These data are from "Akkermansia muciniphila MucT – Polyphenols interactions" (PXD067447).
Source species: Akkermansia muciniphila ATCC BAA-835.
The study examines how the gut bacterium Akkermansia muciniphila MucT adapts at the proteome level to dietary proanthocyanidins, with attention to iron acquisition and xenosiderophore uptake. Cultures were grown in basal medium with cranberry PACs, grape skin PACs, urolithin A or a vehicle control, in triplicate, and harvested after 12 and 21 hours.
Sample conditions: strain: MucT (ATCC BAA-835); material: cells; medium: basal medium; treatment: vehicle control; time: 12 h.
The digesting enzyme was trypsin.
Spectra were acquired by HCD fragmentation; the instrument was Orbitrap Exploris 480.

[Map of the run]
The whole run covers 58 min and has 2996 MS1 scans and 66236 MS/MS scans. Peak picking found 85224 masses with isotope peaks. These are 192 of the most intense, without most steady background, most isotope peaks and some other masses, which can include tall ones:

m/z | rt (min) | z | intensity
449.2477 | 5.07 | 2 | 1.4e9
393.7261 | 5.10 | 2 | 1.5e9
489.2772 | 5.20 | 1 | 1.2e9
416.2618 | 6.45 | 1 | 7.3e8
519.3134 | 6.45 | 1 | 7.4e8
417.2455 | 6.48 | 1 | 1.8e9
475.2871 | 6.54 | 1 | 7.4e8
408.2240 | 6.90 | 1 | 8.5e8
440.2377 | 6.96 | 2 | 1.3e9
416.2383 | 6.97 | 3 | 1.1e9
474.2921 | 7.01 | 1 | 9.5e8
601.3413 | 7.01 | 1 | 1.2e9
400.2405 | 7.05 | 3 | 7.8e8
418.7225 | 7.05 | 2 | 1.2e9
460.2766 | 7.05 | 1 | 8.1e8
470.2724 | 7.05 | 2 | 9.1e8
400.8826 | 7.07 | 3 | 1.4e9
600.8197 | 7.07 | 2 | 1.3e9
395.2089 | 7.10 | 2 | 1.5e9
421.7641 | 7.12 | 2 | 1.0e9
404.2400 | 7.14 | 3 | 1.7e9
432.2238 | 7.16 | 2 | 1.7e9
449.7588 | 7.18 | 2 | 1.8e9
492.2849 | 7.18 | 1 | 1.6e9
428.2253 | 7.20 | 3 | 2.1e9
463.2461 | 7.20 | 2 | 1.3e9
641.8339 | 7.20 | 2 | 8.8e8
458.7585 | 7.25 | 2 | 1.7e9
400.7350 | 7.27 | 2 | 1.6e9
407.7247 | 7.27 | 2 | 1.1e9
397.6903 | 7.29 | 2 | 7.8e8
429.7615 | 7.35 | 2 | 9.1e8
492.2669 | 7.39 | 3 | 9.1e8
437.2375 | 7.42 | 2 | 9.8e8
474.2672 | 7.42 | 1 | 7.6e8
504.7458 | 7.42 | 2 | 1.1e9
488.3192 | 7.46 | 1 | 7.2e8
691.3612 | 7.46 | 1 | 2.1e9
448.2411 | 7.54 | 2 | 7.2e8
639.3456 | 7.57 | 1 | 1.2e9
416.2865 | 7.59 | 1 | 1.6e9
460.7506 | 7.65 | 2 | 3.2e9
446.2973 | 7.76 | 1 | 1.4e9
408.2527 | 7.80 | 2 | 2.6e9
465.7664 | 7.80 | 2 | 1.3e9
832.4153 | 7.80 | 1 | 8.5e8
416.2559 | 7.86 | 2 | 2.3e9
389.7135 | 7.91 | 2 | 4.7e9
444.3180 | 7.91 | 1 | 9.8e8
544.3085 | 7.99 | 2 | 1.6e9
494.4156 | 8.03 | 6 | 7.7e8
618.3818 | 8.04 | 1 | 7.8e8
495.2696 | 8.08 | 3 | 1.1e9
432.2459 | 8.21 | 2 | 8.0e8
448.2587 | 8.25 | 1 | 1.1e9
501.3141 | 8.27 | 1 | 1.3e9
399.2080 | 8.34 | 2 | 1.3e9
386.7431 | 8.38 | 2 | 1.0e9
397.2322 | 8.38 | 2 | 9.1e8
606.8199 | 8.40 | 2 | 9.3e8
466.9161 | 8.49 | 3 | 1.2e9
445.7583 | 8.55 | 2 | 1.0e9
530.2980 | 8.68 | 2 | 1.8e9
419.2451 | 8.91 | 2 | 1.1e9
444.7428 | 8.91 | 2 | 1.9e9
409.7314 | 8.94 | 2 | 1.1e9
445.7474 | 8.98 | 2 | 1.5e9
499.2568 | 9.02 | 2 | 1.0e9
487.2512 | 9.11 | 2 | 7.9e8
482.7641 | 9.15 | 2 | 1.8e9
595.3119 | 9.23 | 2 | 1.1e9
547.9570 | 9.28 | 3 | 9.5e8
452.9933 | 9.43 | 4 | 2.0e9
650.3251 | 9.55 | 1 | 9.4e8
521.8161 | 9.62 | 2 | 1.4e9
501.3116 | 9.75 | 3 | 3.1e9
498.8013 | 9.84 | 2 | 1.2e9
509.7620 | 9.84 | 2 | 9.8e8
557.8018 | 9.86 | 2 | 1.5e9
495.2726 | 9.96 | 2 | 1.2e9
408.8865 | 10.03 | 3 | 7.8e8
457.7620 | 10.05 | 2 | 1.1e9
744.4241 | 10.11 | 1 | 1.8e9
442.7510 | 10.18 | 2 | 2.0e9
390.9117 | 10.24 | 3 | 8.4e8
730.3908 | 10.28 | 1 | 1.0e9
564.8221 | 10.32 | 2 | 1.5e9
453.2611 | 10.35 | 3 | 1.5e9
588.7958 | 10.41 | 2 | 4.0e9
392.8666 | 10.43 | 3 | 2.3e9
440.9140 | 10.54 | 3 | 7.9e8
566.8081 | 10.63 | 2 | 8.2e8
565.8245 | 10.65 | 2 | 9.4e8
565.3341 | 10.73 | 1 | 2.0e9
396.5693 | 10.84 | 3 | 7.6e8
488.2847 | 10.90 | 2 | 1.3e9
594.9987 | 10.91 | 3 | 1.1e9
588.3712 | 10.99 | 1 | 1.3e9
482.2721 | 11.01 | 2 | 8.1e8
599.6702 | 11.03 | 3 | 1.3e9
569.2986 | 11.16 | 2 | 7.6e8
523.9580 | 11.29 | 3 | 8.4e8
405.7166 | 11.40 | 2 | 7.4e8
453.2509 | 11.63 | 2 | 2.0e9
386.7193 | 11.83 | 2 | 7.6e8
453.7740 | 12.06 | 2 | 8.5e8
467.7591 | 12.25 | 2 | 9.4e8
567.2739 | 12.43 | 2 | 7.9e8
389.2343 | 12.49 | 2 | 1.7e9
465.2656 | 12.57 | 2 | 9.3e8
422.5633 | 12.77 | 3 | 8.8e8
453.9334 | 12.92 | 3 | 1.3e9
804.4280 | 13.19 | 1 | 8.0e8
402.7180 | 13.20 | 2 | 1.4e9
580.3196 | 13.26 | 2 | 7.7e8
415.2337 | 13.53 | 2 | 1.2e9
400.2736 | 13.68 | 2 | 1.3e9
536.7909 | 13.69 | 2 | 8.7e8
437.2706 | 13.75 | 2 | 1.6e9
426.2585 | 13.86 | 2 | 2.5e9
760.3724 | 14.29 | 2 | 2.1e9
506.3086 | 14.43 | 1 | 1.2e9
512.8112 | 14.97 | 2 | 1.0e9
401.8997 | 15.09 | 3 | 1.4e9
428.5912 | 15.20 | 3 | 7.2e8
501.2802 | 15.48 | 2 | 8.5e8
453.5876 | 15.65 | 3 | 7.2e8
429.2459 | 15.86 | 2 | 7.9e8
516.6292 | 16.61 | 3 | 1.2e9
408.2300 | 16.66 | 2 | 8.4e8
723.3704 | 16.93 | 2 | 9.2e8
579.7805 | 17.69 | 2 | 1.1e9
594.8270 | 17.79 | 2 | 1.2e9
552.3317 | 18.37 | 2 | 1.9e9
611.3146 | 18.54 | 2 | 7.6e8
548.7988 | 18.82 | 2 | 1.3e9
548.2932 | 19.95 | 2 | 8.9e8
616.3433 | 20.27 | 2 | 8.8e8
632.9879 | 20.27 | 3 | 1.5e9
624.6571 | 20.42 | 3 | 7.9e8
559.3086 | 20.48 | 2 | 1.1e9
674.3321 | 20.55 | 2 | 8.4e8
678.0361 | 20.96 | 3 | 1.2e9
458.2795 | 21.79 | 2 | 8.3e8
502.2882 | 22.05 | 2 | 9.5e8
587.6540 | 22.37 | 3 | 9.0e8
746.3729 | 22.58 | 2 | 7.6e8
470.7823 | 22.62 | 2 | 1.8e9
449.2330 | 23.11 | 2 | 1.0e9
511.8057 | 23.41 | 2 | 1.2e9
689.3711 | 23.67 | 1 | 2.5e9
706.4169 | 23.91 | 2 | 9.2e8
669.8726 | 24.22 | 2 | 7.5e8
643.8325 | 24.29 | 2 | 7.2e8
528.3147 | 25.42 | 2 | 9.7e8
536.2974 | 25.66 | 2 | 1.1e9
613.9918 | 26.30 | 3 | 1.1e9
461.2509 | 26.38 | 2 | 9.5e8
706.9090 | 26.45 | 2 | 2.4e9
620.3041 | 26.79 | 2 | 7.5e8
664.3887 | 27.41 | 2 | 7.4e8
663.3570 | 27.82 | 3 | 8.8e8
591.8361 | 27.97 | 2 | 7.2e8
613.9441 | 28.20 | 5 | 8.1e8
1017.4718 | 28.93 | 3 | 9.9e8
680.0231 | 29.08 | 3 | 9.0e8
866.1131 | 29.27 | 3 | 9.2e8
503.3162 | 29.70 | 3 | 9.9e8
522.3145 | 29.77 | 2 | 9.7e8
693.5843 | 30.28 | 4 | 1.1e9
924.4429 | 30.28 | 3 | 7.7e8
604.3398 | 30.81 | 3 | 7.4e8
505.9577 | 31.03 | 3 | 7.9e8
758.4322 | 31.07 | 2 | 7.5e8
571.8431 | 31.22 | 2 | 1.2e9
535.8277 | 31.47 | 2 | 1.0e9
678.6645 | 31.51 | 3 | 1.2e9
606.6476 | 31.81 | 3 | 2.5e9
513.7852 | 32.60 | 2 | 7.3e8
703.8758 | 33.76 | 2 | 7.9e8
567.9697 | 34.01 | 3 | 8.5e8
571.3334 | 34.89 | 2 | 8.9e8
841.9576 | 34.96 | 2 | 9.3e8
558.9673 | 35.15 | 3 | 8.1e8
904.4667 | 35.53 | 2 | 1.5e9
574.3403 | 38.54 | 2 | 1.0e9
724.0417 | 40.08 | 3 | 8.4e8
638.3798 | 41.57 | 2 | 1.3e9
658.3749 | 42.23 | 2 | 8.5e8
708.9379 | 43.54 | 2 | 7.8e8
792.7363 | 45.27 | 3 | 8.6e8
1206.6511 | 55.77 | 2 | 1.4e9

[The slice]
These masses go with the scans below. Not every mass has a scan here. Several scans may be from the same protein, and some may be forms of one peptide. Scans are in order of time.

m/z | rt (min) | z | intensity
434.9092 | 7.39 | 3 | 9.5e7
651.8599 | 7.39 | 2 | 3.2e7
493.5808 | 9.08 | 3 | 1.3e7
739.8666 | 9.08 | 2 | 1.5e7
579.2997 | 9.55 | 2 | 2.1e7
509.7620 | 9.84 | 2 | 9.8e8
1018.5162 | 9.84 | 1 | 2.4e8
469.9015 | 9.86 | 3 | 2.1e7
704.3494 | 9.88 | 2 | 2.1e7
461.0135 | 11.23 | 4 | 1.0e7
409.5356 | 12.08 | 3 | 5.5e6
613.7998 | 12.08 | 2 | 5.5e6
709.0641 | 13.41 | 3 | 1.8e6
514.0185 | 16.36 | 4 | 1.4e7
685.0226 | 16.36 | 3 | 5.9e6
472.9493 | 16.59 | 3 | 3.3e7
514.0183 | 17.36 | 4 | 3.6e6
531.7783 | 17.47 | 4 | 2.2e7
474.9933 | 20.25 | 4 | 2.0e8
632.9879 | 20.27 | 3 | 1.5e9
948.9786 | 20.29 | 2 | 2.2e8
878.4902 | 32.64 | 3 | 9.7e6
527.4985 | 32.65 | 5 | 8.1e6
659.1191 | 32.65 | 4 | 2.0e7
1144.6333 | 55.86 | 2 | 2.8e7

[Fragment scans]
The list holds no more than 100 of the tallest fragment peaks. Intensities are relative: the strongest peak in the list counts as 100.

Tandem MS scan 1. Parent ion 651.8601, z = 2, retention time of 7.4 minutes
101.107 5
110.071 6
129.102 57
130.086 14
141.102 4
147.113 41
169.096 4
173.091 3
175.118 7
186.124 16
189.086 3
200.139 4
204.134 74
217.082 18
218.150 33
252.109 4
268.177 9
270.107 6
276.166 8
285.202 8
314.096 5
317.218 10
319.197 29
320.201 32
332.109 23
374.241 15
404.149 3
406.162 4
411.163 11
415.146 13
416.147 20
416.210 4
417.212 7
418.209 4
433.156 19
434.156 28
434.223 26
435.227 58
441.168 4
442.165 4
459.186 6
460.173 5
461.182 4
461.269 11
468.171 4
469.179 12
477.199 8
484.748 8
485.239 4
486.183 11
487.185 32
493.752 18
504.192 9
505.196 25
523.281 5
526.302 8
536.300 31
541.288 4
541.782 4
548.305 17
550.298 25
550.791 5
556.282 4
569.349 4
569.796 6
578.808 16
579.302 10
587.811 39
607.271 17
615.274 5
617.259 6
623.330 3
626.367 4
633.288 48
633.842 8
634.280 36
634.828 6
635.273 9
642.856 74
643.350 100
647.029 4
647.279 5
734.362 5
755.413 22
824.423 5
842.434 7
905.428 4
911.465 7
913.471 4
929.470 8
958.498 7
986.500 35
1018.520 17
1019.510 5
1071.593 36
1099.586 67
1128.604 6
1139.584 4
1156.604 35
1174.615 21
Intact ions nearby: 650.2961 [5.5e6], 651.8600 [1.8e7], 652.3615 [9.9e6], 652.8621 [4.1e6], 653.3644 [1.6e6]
Ions assigned:
- y1, 147.113
- y2, 204.134
- y3, 317.218
- y4, 374.241
- y5, 461.269
- y6, 548.305
- y8, 734.362
- y10, 905.428
- y11, 1018.520
- y12, 1174.615
- y12 2+, 587.811
- b2, 285.202
- b5, 569.349
- b6, 626.367
- b7, 755.413
- b8, 842.434
- b9, 929.470
- b10, 986.500
- b10 2+, 493.752
- b11, 1099.586
- b11 2+, 550.298
- b12, 1156.604
- b12 2+, 578.808
- y1-H2O, 129.102
- y1-NH3, 130.086
- y2-H2O, 186.124
- y12-NH3 2+, 579.302
- b2-NH3, 268.177
- b8-H2O, 824.423
- b9-H2O, 911.465
- b10-H2O 2+, 484.748
- b10-NH3 2+, 485.239
- b11-H2O 2+, 541.288
- b11-NH3 2+, 541.782
- b12-NH3, 1139.584
- b12-H2O 2+, 569.796
- a1, 101.107
- a11, 1071.593
- a12, 1128.604
- prec-H2O 2+, 642.856
- prec-NH3 2+, 643.350
- int(ES-CO), 189.086
- int(ES), 217.082
Interpretation: KRLGNGESSGLGK, probability 0.99

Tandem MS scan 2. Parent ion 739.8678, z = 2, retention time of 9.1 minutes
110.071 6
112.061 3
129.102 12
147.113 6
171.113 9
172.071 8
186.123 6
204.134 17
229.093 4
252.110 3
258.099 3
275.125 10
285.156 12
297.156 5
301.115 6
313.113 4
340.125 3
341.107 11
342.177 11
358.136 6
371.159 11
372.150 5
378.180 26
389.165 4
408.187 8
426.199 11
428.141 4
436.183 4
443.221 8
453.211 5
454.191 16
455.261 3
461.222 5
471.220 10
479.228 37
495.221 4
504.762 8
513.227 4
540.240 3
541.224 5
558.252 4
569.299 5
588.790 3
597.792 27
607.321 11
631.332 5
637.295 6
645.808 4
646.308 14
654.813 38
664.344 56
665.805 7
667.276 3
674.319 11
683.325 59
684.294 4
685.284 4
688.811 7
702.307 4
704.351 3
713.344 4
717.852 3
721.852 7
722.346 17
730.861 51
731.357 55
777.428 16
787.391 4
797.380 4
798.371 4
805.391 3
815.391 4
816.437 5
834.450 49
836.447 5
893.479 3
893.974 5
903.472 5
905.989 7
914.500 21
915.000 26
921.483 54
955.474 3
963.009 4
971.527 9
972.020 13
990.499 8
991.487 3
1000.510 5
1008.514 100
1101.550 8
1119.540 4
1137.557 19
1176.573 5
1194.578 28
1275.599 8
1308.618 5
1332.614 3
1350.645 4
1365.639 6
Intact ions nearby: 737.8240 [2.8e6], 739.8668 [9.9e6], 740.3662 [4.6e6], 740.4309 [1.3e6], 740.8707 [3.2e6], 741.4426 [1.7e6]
Ions assigned:
- y1, 147.113
- y2, 204.134
- y3, 378.180
- y4, 479.228
- y5, 607.321
- y6, 664.344
- y7, 777.428
- y8, 834.450
- y9, 921.483
- y10, 1008.514
- y10 2+, 504.762
- y11, 1137.557
- y12, 1194.578
- y12 2+, 597.792
- y13, 1308.618
- y13 2+, 654.813
- y14, 1365.639
- y14 2+, 683.325
- b2, 171.113
- b3, 285.156
- b4, 342.177
- b5, 471.220
- b6, 558.252
- b8, 702.307
- b9, 815.391
- b11, 1000.510
- b12, 1101.550
- b13, 1275.599
- b14, 1332.614
- y1-H2O, 129.102
- y2-H2O, 186.123
- y4-H2O, 461.222
- y8-H2O, 816.437
- y9-H2O, 903.472
- y10-H2O, 990.499
- y10-NH3, 991.487
- y11-H2O, 1119.540
- y12-H2O, 1176.573
- y12-H2O 2+, 588.790
- y13-H2O 2+, 645.808
- y14-H2O 2+, 674.319
- b5-H2O, 453.211
- b5-NH3, 454.191
- b6-H2O, 540.240
- b6-NH3, 541.224
- b8-H2O, 684.294
- b8-NH3, 685.284
- b9-H2O, 797.380
- a5, 443.221
- a9, 787.391
- prec-H2O 2+, 730.861
- prec-NH3 2+, 731.357
- int(GN), 172.071
- int(GNG), 229.093
- int(NGE), 301.115
- int(GNGE), 358.136
Interpretation: LGNGESSGLGKTC[+71.0371]GK, probability 0.90

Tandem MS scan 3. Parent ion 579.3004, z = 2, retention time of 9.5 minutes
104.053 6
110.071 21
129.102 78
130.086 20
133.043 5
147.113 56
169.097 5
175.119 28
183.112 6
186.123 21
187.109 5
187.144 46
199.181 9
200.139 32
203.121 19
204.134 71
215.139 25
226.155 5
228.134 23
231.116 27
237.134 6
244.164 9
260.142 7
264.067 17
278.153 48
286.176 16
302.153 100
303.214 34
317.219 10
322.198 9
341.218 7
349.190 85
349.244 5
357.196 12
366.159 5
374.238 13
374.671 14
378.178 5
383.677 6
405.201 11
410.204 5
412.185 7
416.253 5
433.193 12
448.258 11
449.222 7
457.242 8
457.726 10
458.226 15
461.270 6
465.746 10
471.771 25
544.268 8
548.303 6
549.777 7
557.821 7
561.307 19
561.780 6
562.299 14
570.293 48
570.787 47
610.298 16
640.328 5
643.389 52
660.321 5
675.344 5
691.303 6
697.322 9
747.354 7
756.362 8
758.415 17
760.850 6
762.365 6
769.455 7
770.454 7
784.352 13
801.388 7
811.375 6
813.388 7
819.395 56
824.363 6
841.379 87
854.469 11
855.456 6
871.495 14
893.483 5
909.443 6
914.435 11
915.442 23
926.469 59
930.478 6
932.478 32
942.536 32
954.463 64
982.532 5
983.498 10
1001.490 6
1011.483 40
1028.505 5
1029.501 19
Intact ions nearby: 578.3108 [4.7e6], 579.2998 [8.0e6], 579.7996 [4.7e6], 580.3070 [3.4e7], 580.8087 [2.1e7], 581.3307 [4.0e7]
Compared with scan 1, the neutral mass is about 145.12 Da lighter. Shared peaks include scan 1's y1, y2, y3, y4, y5 and y6. Shifted by that mass: that scan's b7 to 610.298 (b6 here), b8 to 697.322 (b7 here), b9 to 784.352 (b8 here), b10 to 841.379 (b9 here), b11 to 954.463 (b10 here).
Ions assigned:
- y1, 147.113
- y2, 204.134
- y3, 317.219
- y4, 374.238
- y5, 461.270
- y6, 548.303
- y11, 1001.490
- b6, 610.298
- b7, 697.322
- b8, 784.352
- b9, 841.379
- b10, 954.463
- b11, 1011.483
- y1-H2O, 129.102
- y1-NH3, 130.086
- y2-H2O, 186.123
- y2-NH3, 187.109
- y7-NH3, 660.321
- b8-H2O 2+, 383.677
- b9-H2O 2+, 412.185
- a8, 756.362
- a9, 813.388
- a10, 926.469
- prec-H2O 2+, 570.293
- prec-NH3 2+, 570.787
- int(GLG), 228.134
Interpretation: RLGN[-17.0265]GESSGLGK, probability 0.65; else something else, probability 0.35

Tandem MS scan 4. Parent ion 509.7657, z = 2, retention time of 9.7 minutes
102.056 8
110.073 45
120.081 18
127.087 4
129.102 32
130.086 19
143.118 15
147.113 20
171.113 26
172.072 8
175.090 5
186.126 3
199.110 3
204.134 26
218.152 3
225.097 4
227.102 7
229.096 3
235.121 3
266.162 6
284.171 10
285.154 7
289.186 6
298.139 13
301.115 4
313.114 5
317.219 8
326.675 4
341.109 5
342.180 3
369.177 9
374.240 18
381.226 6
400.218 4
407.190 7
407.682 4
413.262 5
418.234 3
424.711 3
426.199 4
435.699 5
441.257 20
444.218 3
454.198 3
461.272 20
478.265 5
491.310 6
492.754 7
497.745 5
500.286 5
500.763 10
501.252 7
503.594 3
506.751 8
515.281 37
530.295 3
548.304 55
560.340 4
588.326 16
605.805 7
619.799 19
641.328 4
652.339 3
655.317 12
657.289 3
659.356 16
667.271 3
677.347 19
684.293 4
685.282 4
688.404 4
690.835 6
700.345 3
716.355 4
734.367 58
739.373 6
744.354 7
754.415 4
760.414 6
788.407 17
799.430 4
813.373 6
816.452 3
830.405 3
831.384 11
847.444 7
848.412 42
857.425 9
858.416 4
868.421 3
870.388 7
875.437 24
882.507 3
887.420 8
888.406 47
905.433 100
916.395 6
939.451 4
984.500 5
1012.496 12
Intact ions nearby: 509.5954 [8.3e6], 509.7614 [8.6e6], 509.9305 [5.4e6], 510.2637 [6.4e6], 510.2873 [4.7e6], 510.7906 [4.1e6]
Compared with scan 1, this peptide measures about 284.19 Da lighter. Shared peaks include scan 1's y1, y2, y3, y4, y5, y6, y8 and y10. Shifted by that mass: that scan's b5 to 285.154 (b3 here), b6 to 342.180 (b4 here).
Ions assigned:
- y1, 147.113
- y2, 204.134
- y3, 317.219
- y4, 374.240
- y5, 461.272
- y6, 548.304
- y7, 677.347
- y8, 734.367
- y9, 848.412
- y9 2+, 424.711
- y10, 905.433
- b2, 171.113
- b3, 285.154
- b4, 342.180
- y1-H2O, 129.102
- y1-NH3, 130.086
- y6-H2O, 530.295
- y8-H2O, 716.355
- y9-H2O, 830.405
- y9-NH3, 831.384
- y10-H2O, 887.420
- y10-NH3, 888.406
- y10-H2O 2+, 444.218
- b5-NH3, 454.198
- b8-H2O, 684.293
- b8-NH3, 685.282
- a2, 143.118
- prec-NH3 2+, 501.252
- int(GN), 172.072
- int(NGE), 301.115
- immonium E, 102.056
Interpretation: LGNGESSGLGK, probability 0.90
Probably mixed in: HKLYPAYK, charge 2, m/z 510.29; its peaks: b2 266.162, y4 478.265, y5 641.328, y6 754.415, y7 882.507

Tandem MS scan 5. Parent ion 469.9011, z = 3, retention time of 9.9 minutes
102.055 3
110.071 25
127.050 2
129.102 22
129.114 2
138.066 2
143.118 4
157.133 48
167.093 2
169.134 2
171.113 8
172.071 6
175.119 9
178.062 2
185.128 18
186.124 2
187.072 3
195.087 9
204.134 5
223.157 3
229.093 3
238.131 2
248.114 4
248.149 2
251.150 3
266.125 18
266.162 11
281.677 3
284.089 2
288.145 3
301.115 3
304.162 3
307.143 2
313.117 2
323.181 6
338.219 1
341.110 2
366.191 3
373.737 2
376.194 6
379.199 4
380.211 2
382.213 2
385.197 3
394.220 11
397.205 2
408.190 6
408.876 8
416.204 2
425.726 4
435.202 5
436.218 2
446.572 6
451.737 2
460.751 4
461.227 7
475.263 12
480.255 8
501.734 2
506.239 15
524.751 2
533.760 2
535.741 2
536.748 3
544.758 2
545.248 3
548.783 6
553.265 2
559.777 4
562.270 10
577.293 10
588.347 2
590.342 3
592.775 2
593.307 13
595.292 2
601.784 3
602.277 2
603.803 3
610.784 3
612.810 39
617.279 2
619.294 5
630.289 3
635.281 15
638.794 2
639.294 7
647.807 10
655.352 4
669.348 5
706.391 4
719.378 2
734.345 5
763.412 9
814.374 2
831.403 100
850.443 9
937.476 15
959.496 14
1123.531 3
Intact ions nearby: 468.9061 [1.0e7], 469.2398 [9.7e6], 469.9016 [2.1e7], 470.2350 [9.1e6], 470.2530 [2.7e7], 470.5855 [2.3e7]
Relative to scan 2, the neutral mass is about 71.04 Da lighter. Shared peaks include that scan's b2 and y2. Moved by the same mass: that scan's y3 to 307.143, y4 to 408.190, y6 to 593.307, y7 to 706.391, y8 to 763.412.
Ions assigned:
- y2, 204.134
- y3, 307.143
- y4, 408.190
- y6, 593.307
- y7, 706.391
- y8, 763.412
- y8 2+, 382.213
- y9, 850.443
- y9 2+, 425.726
- y10, 937.476
- y11 2+, 533.760
- y12, 1123.531
- y12 2+, 562.270
- y13 2+, 619.294
- y14 2+, 647.807
- b2, 171.113
- y1-H2O, 129.102
- y2-H2O, 186.124
- y12-H2O 2+, 553.265
- y13-NH3 2+, 610.784
- y14-H2O 2+, 638.794
- y14-NH3 2+, 639.294
- a2, 143.118
- immonium E, 102.055
Interpretation: LGNGESSGLGKTCGK, probability 0.99
Probably mixed in: ALAGHKPVEAMER, charge 3, m/z 470.25; its peaks: y1 175.119, b2 185.128, y2 304.162, y3 435.202, y4 506.239, y5 635.281, y6 734.345, y7 831.403, y8 959.496

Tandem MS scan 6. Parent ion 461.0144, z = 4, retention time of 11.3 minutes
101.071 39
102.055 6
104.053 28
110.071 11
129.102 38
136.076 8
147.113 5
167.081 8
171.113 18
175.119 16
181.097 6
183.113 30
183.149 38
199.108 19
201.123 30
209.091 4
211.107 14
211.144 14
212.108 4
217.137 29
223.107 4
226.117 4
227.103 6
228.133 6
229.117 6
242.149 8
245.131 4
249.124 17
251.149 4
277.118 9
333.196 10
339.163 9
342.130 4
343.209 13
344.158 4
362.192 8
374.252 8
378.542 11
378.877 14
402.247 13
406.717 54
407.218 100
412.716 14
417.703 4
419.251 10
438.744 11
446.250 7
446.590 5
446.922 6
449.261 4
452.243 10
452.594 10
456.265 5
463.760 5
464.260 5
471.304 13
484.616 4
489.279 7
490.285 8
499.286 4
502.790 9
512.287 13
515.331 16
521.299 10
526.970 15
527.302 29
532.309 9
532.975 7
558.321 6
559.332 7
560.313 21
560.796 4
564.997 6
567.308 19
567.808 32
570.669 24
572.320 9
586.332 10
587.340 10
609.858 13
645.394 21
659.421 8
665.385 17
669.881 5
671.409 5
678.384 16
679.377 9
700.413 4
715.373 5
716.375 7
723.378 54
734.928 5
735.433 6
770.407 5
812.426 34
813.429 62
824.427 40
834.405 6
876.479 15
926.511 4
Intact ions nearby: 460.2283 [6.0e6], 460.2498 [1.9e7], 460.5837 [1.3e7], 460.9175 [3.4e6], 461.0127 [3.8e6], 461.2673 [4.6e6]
Ions assigned:
- y1, 175.119
- y6, 665.385
- y6 2+, 333.196
- y8, 876.479
- y8 2+, 438.744
- y9 2+, 502.790
- y10 2+, 559.332
- y11 2+, 609.858
- y12 2+, 678.384
- y12 3+, 452.594
- y13 2+, 734.928
- y13 3+, 490.285
- y14 3+, 532.975
- y15 3+, 570.669
- b2, 245.131
- a2, 217.137
- immonium Q, 101.071
- immonium M, 104.053
- immonium H, 110.071
- y13 2+ isotope, 735.433
Interpretation: MLQLHTIKPNPGAKHR, probability 0.99
Probably mixed in: EVQPIPEDKPAR, charge 3, m/z 460.25; its peaks: b2 229.117, y3 343.209, y4 471.304, y5 586.332, y6 715.373, y7 812.426

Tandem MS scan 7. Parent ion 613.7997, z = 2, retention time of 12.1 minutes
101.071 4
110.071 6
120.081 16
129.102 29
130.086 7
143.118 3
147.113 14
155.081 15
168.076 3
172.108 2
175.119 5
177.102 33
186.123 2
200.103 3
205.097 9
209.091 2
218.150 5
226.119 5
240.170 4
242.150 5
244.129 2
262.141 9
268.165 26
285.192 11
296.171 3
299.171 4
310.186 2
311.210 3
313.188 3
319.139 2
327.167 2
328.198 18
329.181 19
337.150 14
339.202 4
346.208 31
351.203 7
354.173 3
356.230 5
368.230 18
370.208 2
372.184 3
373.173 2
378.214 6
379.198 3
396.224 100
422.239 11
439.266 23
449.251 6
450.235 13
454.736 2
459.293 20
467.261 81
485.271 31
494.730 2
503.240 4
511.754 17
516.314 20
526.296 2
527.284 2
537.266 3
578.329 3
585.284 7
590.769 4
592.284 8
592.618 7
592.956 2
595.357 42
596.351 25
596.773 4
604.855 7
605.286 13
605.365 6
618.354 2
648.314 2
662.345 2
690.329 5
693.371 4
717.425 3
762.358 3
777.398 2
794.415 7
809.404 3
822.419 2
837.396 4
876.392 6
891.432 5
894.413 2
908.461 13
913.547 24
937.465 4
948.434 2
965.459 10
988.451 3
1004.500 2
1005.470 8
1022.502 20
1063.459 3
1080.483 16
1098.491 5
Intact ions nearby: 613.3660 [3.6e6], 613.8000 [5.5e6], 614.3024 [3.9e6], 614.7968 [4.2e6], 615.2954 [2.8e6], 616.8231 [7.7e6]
Ions assigned:
- y1, 147.113
- y2, 262.141
- y4, 537.266
- y5, 693.371
- y6, 794.415
- y7, 908.461
- y7 2+, 454.736
- y8, 1022.502
- y8 2+, 511.754
- y9 2+, 585.284
- b2, 205.097
- b3, 319.139
- b6, 690.329
- b7, 837.396
- b8, 965.459
- b9, 1080.483
- y1-H2O, 129.102
- y1-NH3, 130.086
- y2-H2O, 244.129
- y3-H2O, 372.184
- y3-NH3, 373.173
- y6-NH3, 777.398
- y7-NH3, 891.432
- y8-H2O, 1004.500
- y8-NH3, 1005.470
- y8-NH3 2+, 503.240
- b6-NH3 2+, 337.150
- b8-NH3, 948.434
- b9-NH3, 1063.459
- a2, 177.102
- a7, 809.404
- a8, 937.465
- prec-NH3 2+, 605.286
- immonium Q, 101.071
- immonium F, 120.081
Interpretation: GFNNTRFQDK, probability 0.99

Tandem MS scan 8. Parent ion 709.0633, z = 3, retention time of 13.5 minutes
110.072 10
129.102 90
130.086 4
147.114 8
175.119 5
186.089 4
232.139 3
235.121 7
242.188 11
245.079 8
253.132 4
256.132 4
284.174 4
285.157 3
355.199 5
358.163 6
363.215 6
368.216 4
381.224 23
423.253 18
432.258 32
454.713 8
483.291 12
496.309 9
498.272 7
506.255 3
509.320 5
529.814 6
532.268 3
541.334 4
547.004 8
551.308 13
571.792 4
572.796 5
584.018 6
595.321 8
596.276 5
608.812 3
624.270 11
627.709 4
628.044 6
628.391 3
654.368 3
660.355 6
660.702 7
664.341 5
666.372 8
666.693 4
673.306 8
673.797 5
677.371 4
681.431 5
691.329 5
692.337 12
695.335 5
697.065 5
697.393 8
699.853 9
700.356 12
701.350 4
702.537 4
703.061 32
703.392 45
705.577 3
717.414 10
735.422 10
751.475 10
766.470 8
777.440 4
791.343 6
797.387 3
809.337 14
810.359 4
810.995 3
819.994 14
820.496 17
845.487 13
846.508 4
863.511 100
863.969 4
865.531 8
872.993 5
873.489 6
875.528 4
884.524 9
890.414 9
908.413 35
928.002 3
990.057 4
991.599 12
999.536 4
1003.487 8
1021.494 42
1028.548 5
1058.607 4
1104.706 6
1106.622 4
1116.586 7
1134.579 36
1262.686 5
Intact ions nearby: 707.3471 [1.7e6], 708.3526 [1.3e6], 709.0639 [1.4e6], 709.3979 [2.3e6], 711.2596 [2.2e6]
Ions assigned:
- y1, 147.114
- y2, 284.174
- y3, 381.224
- y4, 509.320
- y7, 766.470
- y8, 863.511
- y8 2+, 432.258
- y9, 991.599
- y9 2+, 496.309
- y10, 1104.706
- y14 2+, 751.475
- y15 2+, 819.994
- y16 2+, 884.524
- y17 3+, 627.709
- b2, 245.079
- b3, 358.163
- b5, 624.270
- b7, 809.337
- b8, 908.413
- b8 2+, 454.713
- b9, 1021.494
- b10, 1134.579
- b11, 1262.686
- b16 2+, 872.993
- b18 2+, 990.057
- y1-H2O, 129.102
- y1-NH3, 130.086
- y3-H2O, 363.215
- y8-H2O, 845.487
- y8-H2O 2+, 423.253
- y15-H2O 2+, 810.995
- y16-H2O 2+, 875.528
- b7-H2O, 791.343
- b8-H2O, 890.414
- b9-H2O, 1003.487
- b10-H2O, 1116.586
- b13-NH3 2+, 700.356
- b16-H2O 2+, 863.969
- prec-H2O 3+, 703.061
- prec-NH3 3+, 703.392
- int(GQ), 186.089
- int(PH), 235.121
- int(IK), 242.188
- int(PGT), 256.132
- int(GQV), 285.157
- int(PGTV), 355.199
- immonium H, 110.072
- y17 3+ isotope, 628.044
- y15 2+ isotope, 820.496
- b16 2+ isotope, 873.489
Interpretation: EDIEHGQVIIKPGTVKPHK, probability 0.75; else something else, probability 0.25

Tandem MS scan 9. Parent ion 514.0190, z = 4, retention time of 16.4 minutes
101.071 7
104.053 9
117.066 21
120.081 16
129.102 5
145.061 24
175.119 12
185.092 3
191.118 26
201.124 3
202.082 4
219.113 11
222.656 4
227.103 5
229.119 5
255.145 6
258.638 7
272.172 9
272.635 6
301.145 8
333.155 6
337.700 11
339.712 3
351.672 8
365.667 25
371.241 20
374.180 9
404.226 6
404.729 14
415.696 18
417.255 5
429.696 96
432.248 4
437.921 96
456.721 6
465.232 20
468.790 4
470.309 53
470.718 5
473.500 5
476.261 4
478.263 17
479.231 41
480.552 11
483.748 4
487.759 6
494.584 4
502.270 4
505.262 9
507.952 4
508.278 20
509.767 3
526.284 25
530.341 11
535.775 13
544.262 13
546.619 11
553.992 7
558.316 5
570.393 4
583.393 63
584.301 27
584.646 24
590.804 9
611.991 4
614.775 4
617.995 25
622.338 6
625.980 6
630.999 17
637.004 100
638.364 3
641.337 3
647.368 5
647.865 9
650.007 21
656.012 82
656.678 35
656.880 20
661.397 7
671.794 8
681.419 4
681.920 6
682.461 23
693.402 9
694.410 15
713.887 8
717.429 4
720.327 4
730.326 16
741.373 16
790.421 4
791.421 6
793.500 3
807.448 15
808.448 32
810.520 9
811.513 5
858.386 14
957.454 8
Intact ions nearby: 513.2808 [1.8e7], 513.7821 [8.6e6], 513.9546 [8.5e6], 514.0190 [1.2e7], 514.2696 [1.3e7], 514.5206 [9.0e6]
Ions assigned:
- y1, 175.119
- y5 2+, 339.712
- y9 2+, 526.284
- y10 2+, 590.804
- y13 2+, 741.373
- y13 3+, 494.584
- y14 3+, 546.619
- y16 3+, 617.995
- y17 3+, 637.004
- y18 3+, 656.012
- b2, 145.061
- b3, 202.082
- a2, 117.066
- immonium Q, 101.071
- immonium M, 104.053
- immonium F, 120.081
Interpretation: SGGTIRPGFEGGQMPLHRR, probability 0.99
Probably mixed in: SRYHGEQVLVVPR, charge 3, m/z 513.95; its peaks: y2 272.172, y3 371.241, y4 470.309, b4 544.262, y5 583.393, y6 682.461, b6 730.326, y7 810.520, b7 858.386, b8 957.454

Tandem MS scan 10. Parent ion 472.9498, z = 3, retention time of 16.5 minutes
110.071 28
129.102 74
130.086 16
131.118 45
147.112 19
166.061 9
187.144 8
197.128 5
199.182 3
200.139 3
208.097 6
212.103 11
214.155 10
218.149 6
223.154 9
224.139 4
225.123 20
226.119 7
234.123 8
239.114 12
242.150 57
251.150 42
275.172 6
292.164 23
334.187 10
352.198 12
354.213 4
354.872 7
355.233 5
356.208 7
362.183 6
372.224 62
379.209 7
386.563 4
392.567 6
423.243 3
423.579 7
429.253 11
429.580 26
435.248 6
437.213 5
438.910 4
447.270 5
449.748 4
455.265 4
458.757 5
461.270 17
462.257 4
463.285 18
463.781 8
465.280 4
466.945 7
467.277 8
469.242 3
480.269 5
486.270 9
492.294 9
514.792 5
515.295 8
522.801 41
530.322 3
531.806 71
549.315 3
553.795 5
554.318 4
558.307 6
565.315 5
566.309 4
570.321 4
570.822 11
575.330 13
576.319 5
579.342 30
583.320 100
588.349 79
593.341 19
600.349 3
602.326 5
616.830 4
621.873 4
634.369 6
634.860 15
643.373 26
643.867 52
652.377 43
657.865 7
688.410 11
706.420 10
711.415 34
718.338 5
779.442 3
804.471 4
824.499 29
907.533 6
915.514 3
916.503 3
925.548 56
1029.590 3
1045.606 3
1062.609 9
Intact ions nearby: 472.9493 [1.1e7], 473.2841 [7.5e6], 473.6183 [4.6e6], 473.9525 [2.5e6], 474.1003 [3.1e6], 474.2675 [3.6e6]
Ions assigned:
- y1, 147.112
- y2, 218.149
- y3, 275.172
- y4, 372.224
- y5, 486.270
- y6, 583.320
- y6 2+, 292.164
- y7, 711.415
- y7 2+, 356.208
- y8, 824.499
- y9, 925.548
- y10, 1062.609
- y10 2+, 531.806
- y10 3+, 354.872
- y11 2+, 588.349
- y11 3+, 392.567
- y12 2+, 652.377
- b2, 242.150
- b3, 355.233
- b4, 492.294
- b5, 593.341
- b6, 706.420
- b9, 1045.606
- b11 2+, 600.349
- y1-H2O, 129.102
- y1-NH3, 130.086
- y2-H2O, 200.139
- y4-H2O, 354.213
- y5-NH3, 469.242
- y9-H2O, 907.533
- y10-H2O 2+, 522.801
- y11-H2O 2+, 579.342
- y12-H2O 2+, 643.373
- y12-NH3 2+, 643.867
- b2-H2O, 224.139
- b2-NH3, 225.123
- b5-H2O, 575.330
- b5-NH3, 576.319
- b6-H2O, 688.410
- a2, 214.155
- prec-H2O 3+, 466.945
- prec-NH3 3+, 467.277
- int(PN), 212.103
- int(LH-CO), 223.154
- int(PGA), 226.119
- int(HT), 239.114
- int(LH), 251.150
- int(LHT-H2O), 334.187
- int(LHT), 352.198
- int(QLH), 379.209
- int(PNPGA), 437.213
- int(LHTI), 465.280
- immonium H, 110.071
Interpretation: LQLHTIKPNPGAK, probability 0.99

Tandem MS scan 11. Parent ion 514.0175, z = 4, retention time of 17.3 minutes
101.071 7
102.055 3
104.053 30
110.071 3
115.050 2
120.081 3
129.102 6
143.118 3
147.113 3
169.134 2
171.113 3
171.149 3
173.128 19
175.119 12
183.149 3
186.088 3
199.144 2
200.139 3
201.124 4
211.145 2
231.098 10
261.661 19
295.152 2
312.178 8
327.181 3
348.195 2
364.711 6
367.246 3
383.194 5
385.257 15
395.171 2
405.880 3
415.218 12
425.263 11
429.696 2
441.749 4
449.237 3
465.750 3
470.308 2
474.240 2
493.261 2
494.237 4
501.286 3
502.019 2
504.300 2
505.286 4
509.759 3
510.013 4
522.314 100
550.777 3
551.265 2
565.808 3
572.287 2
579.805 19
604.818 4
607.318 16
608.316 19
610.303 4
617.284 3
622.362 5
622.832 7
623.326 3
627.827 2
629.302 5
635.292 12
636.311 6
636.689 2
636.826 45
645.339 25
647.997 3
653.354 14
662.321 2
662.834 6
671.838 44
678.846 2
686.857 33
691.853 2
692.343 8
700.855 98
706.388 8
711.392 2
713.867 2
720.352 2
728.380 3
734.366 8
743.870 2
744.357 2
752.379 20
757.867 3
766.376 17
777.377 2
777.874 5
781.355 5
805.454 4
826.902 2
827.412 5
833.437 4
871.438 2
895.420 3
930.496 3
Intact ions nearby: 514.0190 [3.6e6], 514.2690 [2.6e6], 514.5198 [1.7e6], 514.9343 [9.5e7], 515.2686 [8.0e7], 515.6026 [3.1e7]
Ions assigned:
- y1, 175.119
- y2, 312.178
- y3, 425.263
- y4, 522.314
- y4 2+, 261.661
- y5, 653.354
- y5 2+, 327.181
- b7 2+, 364.711
- b9 2+, 441.749
- b11 2+, 579.805
- b12 2+, 608.316
- b12 3+, 405.880
- b13 2+, 636.826
- b14 2+, 700.855
- b15 2+, 766.376
- b17 2+, 871.438
- y2-NH3, 295.152
- y4-NH3, 505.286
- b7-NH3, 711.392
- b14-H2O 2+, 691.853
- b14-NH3 2+, 692.343
- b15-NH3 2+, 757.867
- prec-NH3 4+, 509.759
- int(GG), 115.050
- int(PL-CO), 183.149
- int(GQ), 186.088
- int(PL), 211.145
- int(IRP), 367.246
- immonium Q, 101.071
- immonium E, 102.055
- immonium M, 104.053
- immonium H, 110.071
- immonium F, 120.081
- prec-NH3 4+ isotope, 510.013
Interpretation: RSGGTIRPGFEGGQMPLHR, probability 0.99

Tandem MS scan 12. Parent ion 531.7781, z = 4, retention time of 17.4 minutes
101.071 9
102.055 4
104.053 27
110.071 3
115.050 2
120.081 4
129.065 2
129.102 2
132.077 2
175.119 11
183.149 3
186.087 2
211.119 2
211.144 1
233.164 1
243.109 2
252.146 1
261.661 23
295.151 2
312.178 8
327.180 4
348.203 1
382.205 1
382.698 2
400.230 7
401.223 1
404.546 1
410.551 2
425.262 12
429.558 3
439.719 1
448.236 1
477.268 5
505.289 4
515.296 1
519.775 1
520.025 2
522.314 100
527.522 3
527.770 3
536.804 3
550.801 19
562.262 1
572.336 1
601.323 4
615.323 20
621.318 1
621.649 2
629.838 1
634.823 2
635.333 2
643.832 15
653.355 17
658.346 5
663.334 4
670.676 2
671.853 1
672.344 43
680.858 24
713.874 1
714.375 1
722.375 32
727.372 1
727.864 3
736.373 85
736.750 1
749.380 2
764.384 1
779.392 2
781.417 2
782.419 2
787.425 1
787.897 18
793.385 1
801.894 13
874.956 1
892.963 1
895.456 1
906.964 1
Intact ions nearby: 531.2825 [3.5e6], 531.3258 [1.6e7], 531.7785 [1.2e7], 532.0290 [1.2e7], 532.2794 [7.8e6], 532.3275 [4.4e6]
Compared with scan 11, this peptide measures about 71.04 Da heavier. Shared peaks include scan 11's y1, y2, y3, y4, y4 2+, y5 and y5 2+. Moved by the same mass, divided by the ion's charge: that scan's b7 2+ to 400.230 (b8 2+ here), b9 2+ to 477.268 (b10 2+ here), b11 2+ to 615.323 (b12 2+ here), b12 2+ to 643.832 (b13 2+ here), b12 3+ to 429.558 (b13 3+ here).
Ions assigned:
- y1, 175.119
- y2, 312.178
- y3, 425.262
- y4, 522.314
- y4 2+, 261.661
- y5, 653.355
- y5 2+, 327.180
- y6, 781.417
- y8, 895.456
- y8 2+, 448.236
- b8 2+, 400.230
- b10 2+, 477.268
- b11 2+, 550.801
- b12 2+, 615.323
- b12 3+, 410.551
- b13 2+, 643.832
- b13 3+, 429.558
- b14 2+, 672.344
- b15 2+, 736.373
- b16 2+, 801.894
- b18 2+, 906.964
- y2-NH3, 295.151
- y4-NH3, 505.289
- y6-NH3, 764.384
- y6-NH3 2+, 382.698
- y8-NH3 2+, 439.719
- b2-NH3, 211.119
- b8-NH3, 782.419
- b13-H2O 2+, 634.823
- b15-H2O 2+, 727.372
- b15-NH3 2+, 727.864
- b16-NH3 2+, 793.385
- prec-NH3 4+, 527.522
- int(GG), 115.050
- int(PL-CO), 183.149
- int(GQ), 186.087
- int(PL), 211.144
- int(GGQ), 243.109
- int(PLH), 348.203
- immonium Q, 101.071
- immonium E, 102.055
- immonium M, 104.053
- immonium H, 110.071
- immonium F, 120.081
- prec-NH3 4+ isotope, 527.770
Interpretation: ARSGGTIRPGFEGGQMPLHR, probability 0.99

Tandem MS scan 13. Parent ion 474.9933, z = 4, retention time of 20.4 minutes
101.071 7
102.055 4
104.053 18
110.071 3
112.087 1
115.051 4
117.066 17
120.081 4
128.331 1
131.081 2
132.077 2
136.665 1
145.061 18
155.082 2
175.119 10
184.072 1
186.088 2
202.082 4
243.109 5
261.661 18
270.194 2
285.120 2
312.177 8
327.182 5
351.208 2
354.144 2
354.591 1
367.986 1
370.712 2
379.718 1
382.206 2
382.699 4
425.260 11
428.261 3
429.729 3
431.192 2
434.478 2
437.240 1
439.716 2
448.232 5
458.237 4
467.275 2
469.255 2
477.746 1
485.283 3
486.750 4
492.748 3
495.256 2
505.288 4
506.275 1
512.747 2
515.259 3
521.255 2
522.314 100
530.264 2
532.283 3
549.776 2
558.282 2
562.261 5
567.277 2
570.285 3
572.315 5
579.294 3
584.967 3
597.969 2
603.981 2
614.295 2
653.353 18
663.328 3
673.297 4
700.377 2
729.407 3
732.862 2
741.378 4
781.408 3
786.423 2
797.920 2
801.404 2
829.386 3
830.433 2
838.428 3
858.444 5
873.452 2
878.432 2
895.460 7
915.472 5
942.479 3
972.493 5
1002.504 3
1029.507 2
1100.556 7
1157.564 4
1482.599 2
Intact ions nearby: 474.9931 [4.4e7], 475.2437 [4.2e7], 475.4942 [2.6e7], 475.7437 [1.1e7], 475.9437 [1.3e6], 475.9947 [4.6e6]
Relative to scan 11, this peptide measures about 156.10 Da lighter. The peaks in common include scan 11's y1, y2, y3, y4, y4 2+, y5 and y5 2+. Shifted by that mass, divided by the ion's charge: scan 11's b12 2+ to 530.264 (b11 2+ here).
Ions assigned:
- y1, 175.119
- y2, 312.177
- y3, 425.260
- y4, 522.314
- y4 2+, 261.661
- y5, 653.353
- y5 2+, 327.182
- y6, 781.408
- y7, 838.428
- y8, 895.460
- y8 2+, 448.232
- y9 2+, 512.747
- y12 2+, 663.328
- y13 2+, 741.378
- y14 2+, 797.920
- y14 3+, 532.283
- y16 3+, 584.967
- y17 3+, 603.981
- b2, 145.061
- b3, 202.082
- b6, 572.315
- b9, 873.452
- b9 2+, 437.240
- b10, 1002.504
- b11 2+, 530.264
- y4-NH3, 505.288
- y6-NH3 2+, 382.699
- y8-NH3, 878.432
- y8-NH3 2+, 439.716
- y13-NH3 2+, 732.862
- b3-H2O, 184.072
- b4-H2O, 285.120
- b10-H2O 2+, 492.748
- b11-H2O 2+, 521.255
- b12-H2O 2+, 549.776
- b13-NH3 2+, 614.295
- a2, 117.066
- int(GG), 115.051
- int(PG), 155.082
- int(GQ), 186.088
- int(GGQ), 243.109
- int(IR), 270.194
- int(GTIR), 428.261
- int(PGFE), 431.192
- immonium Q, 101.071
- immonium E, 102.055
- immonium M, 104.053
- immonium H, 110.071
- immonium R-NH3, 112.087
- immonium F, 120.081
Interpretation: SGGTIRPGFEGGQMPLHR, probability 0.99

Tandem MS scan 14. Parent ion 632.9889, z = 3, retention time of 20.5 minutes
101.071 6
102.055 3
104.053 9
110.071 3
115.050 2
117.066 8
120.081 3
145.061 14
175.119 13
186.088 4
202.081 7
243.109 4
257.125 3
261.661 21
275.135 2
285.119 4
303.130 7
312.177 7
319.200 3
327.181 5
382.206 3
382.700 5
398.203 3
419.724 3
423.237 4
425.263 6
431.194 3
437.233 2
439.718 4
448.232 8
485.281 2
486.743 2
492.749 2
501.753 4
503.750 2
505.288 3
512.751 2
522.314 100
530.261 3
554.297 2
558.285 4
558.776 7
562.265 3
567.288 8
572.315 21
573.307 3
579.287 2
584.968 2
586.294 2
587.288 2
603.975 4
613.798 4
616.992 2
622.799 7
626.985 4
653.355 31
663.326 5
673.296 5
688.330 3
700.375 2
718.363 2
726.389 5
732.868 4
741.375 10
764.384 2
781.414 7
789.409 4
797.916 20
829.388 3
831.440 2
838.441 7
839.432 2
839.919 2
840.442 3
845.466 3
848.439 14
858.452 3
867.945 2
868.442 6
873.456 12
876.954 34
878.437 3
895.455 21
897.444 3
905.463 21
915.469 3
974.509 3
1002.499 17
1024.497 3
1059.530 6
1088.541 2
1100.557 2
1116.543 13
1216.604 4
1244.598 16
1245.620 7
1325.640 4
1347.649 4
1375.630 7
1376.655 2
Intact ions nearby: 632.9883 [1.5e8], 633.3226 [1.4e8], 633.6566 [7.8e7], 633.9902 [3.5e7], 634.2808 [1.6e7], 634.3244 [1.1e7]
The same neutral mass as scan 13, in a different charge state and at about the same time. Shared peaks include that scan's y8, y8 2+, y9 2+, y12 2+, y13 2+, y14 2+, y16 3+ and y17 3+.
Ions assigned:
- y1, 175.119
- y2, 312.177
- y3, 425.263
- y4, 522.314
- y4 2+, 261.661
- y5, 653.355
- y5 2+, 327.181
- y6, 781.414
- y7, 838.441
- y7 2+, 419.724
- y8, 895.455
- y8 2+, 448.232
- y9, 1024.497
- y9 2+, 512.751
- y12, 1325.640
- y12 2+, 663.326
- y13 2+, 741.375
- y14 2+, 797.916
- y15 2+, 848.439
- y16 2+, 876.954
- y16 3+, 584.968
- y17 2+, 905.463
- y17 3+, 603.975
- b2, 145.061
- b3, 202.081
- b4, 303.130
- b6, 572.315
- b8, 726.389
- b9, 873.456
- b9 2+, 437.233
- b10, 1002.499
- b10 2+, 501.753
- b11, 1059.530
- b11 2+, 530.261
- b12, 1116.543
- b12 2+, 558.776
- b13, 1244.598
- b13 2+, 622.799
- b14, 1375.630
- b14 2+, 688.330
- y4-NH3, 505.288
- y6-NH3, 764.384
- y6-NH3 2+, 382.700
- y8-NH3, 878.437
- y8-NH3 2+, 439.718
- y9-H2O 2+, 503.750
- y13-NH3 2+, 732.868
- y14-NH3 2+, 789.409
- y15-H2O 2+, 839.432
- y15-NH3 2+, 839.919
- y16-H2O 2+, 867.945
- y16-NH3 2+, 868.442
- b4-H2O, 285.119
- b5-H2O, 398.203
- b10-H2O 2+, 492.749
- b13-H2O 2+, 613.798
- a2, 117.066
- a4, 275.135
- a9, 845.466
- a10, 974.509
- a12, 1088.541
- a13, 1216.604
- a14, 1347.649
- prec-H2O 3+, 626.985
- int(GG), 115.050
- int(GQ), 186.088
- int(GGQ), 243.109
- int(PGFE), 431.194
- immonium Q, 101.071
- immonium E, 102.055
- immonium M, 104.053
- immonium H, 110.071
- immonium F, 120.081
Interpretation: SGGTIRPGFEGGQMPLHR, probability 0.99

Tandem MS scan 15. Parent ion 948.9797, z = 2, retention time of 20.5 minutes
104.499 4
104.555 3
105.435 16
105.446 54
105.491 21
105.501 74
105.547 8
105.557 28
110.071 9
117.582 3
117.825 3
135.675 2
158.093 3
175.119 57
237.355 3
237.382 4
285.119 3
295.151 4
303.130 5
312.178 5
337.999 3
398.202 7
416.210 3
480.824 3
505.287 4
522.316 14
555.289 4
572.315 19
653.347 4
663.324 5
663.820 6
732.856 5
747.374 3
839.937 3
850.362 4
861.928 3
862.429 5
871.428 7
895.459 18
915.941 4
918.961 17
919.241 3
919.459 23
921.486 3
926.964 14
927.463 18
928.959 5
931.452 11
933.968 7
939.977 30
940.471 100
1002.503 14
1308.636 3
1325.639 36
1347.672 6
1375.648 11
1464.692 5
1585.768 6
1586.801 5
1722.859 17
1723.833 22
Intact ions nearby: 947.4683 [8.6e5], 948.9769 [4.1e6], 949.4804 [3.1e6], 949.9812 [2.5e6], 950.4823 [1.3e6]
Same neutral mass as scan 14, in a different charge state and at about the same time. The peaks in common include that scan's b14, y1, y2, y4, y5, y8, y12 and y12 2+.
Ions assigned:
- y1, 175.119
- y2, 312.178
- y4, 522.316
- y5, 653.347
- y8, 895.459
- y12, 1325.639
- y12 2+, 663.324
- b4, 303.130
- b5, 416.210
- b6, 572.315
- b10, 1002.503
- b14, 1375.648
- b16, 1585.768
- b17, 1722.859
- b17 2+, 861.928
- y1-NH3, 158.093
- y2-NH3, 295.151
- y4-NH3, 505.287
- y12-NH3, 1308.636
- y13-NH3 2+, 732.856
- y15-NH3 2+, 839.937
- b4-H2O, 285.119
- b5-H2O, 398.202
- b6-NH3, 555.289
- prec-H2O 2+, 939.977
- prec-NH3 2+, 940.471
- immonium H, 110.071
- y12 2+ isotope, 663.820
- b17 2+ isotope, 862.429
Interpretation: SGGTIRPGFEGGQMPLHR, probability 0.90

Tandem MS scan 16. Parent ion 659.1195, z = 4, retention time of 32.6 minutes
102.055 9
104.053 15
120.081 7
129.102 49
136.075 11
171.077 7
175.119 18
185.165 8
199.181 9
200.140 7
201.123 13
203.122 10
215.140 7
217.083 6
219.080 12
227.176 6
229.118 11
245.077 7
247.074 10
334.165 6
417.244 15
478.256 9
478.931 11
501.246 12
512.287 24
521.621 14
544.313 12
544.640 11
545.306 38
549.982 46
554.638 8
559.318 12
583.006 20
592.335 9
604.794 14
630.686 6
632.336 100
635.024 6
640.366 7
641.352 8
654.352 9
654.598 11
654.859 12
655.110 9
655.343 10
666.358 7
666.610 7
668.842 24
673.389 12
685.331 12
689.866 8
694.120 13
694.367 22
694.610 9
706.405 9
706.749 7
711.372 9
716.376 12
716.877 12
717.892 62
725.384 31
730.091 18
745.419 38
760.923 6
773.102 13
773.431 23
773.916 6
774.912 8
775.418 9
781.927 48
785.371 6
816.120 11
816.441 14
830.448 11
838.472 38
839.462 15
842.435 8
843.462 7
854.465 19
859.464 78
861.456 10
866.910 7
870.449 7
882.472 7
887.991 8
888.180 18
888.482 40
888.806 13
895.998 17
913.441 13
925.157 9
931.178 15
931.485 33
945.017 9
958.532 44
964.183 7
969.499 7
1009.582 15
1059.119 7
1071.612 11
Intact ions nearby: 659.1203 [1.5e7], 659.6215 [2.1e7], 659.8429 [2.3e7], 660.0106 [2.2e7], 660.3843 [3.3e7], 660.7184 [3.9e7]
Ions assigned:
- y1, 175.119
- y3, 417.244
- y4, 545.306
- y5, 632.336
- y6, 745.419
- y7, 859.464
- y8, 958.532
- y9, 1071.612
- b10 2+, 604.794
- b11 2+, 668.842
- b12 2+, 725.384
- b13 2+, 781.927
- b13 3+, 521.621
- b14 2+, 838.472
- b14 3+, 559.318
- b15 2+, 887.991
- b15 3+, 592.335
- b16 2+, 945.017
- y7-NH3, 842.435
- b12-H2O 2+, 716.376
- b12-NH3 2+, 716.877
- prec-NH3 4+, 654.859
- immonium E, 102.055
- immonium F, 120.081
- prec-NH3 4+ isotope, 655.110
Interpretation: KGFNNTRFQDKILIVNLSQLER, probability 0.99

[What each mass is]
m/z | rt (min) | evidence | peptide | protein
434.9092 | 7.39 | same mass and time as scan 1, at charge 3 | KRLGNGESSGLGK | rplO
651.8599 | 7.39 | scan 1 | KRLGNGESSGLGK | rplO
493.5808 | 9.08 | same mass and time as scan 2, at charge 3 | LGNGESSGLGKTC[+71.0371]GK | rplO
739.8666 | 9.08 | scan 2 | LGNGESSGLGKTC[+71.0371]GK | rplO
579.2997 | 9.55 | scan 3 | RLGN[-17.0265]GESSGLGK (uncertain) | rplO, if the peptide is right
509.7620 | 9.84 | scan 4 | LGNGESSGLGK | rplO
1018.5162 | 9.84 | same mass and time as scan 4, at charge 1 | LGNGESSGLGK | rplO
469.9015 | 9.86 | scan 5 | LGNGESSGLGKTCGK | rplO
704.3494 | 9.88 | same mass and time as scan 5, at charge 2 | LGNGESSGLGKTCGK | rplO
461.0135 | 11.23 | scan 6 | MLQLHTIKPNPGAKHR | rplO
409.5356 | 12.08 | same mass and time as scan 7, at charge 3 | GFNNTRFQDK | rplO
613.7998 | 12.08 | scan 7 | GFNNTRFQDK | rplO
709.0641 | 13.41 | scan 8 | EDIEHGQVIIKPGTVKPHK (uncertain) | -
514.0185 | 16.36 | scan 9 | SGGTIRPGFEGGQMPLHRR | rplO
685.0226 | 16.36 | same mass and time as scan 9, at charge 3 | SGGTIRPGFEGGQMPLHRR | rplO
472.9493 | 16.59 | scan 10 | LQLHTIKPNPGAK | rplO
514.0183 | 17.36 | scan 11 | RSGGTIRPGFEGGQMPLHR | rplO
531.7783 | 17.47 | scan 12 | ARSGGTIRPGFEGGQMPLHR | rplO
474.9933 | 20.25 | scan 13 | SGGTIRPGFEGGQMPLHR | rplO
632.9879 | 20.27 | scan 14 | SGGTIRPGFEGGQMPLHR | rplO
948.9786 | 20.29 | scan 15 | SGGTIRPGFEGGQMPLHR | rplO
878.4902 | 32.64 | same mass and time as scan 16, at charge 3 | KGFNNTRFQDKILIVNLSQLER | rplO
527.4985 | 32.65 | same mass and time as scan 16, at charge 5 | KGFNNTRFQDKILIVNLSQLER | rplO
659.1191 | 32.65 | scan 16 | KGFNNTRFQDKILIVNLSQLER | rplO
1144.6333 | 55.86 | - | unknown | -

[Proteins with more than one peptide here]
- Scans 1, 2, 4, 5, 6, 7, 9, 10, 11, 12, 13, 14, 15 and 16: 11 peptides of Large ribosomal subunit protein uL15 (rplO, B2UQM8). These scans cover residues 1-16, 18-34, 41-61 and 65-86 of its 152 residues. Scan 3 may belong here too.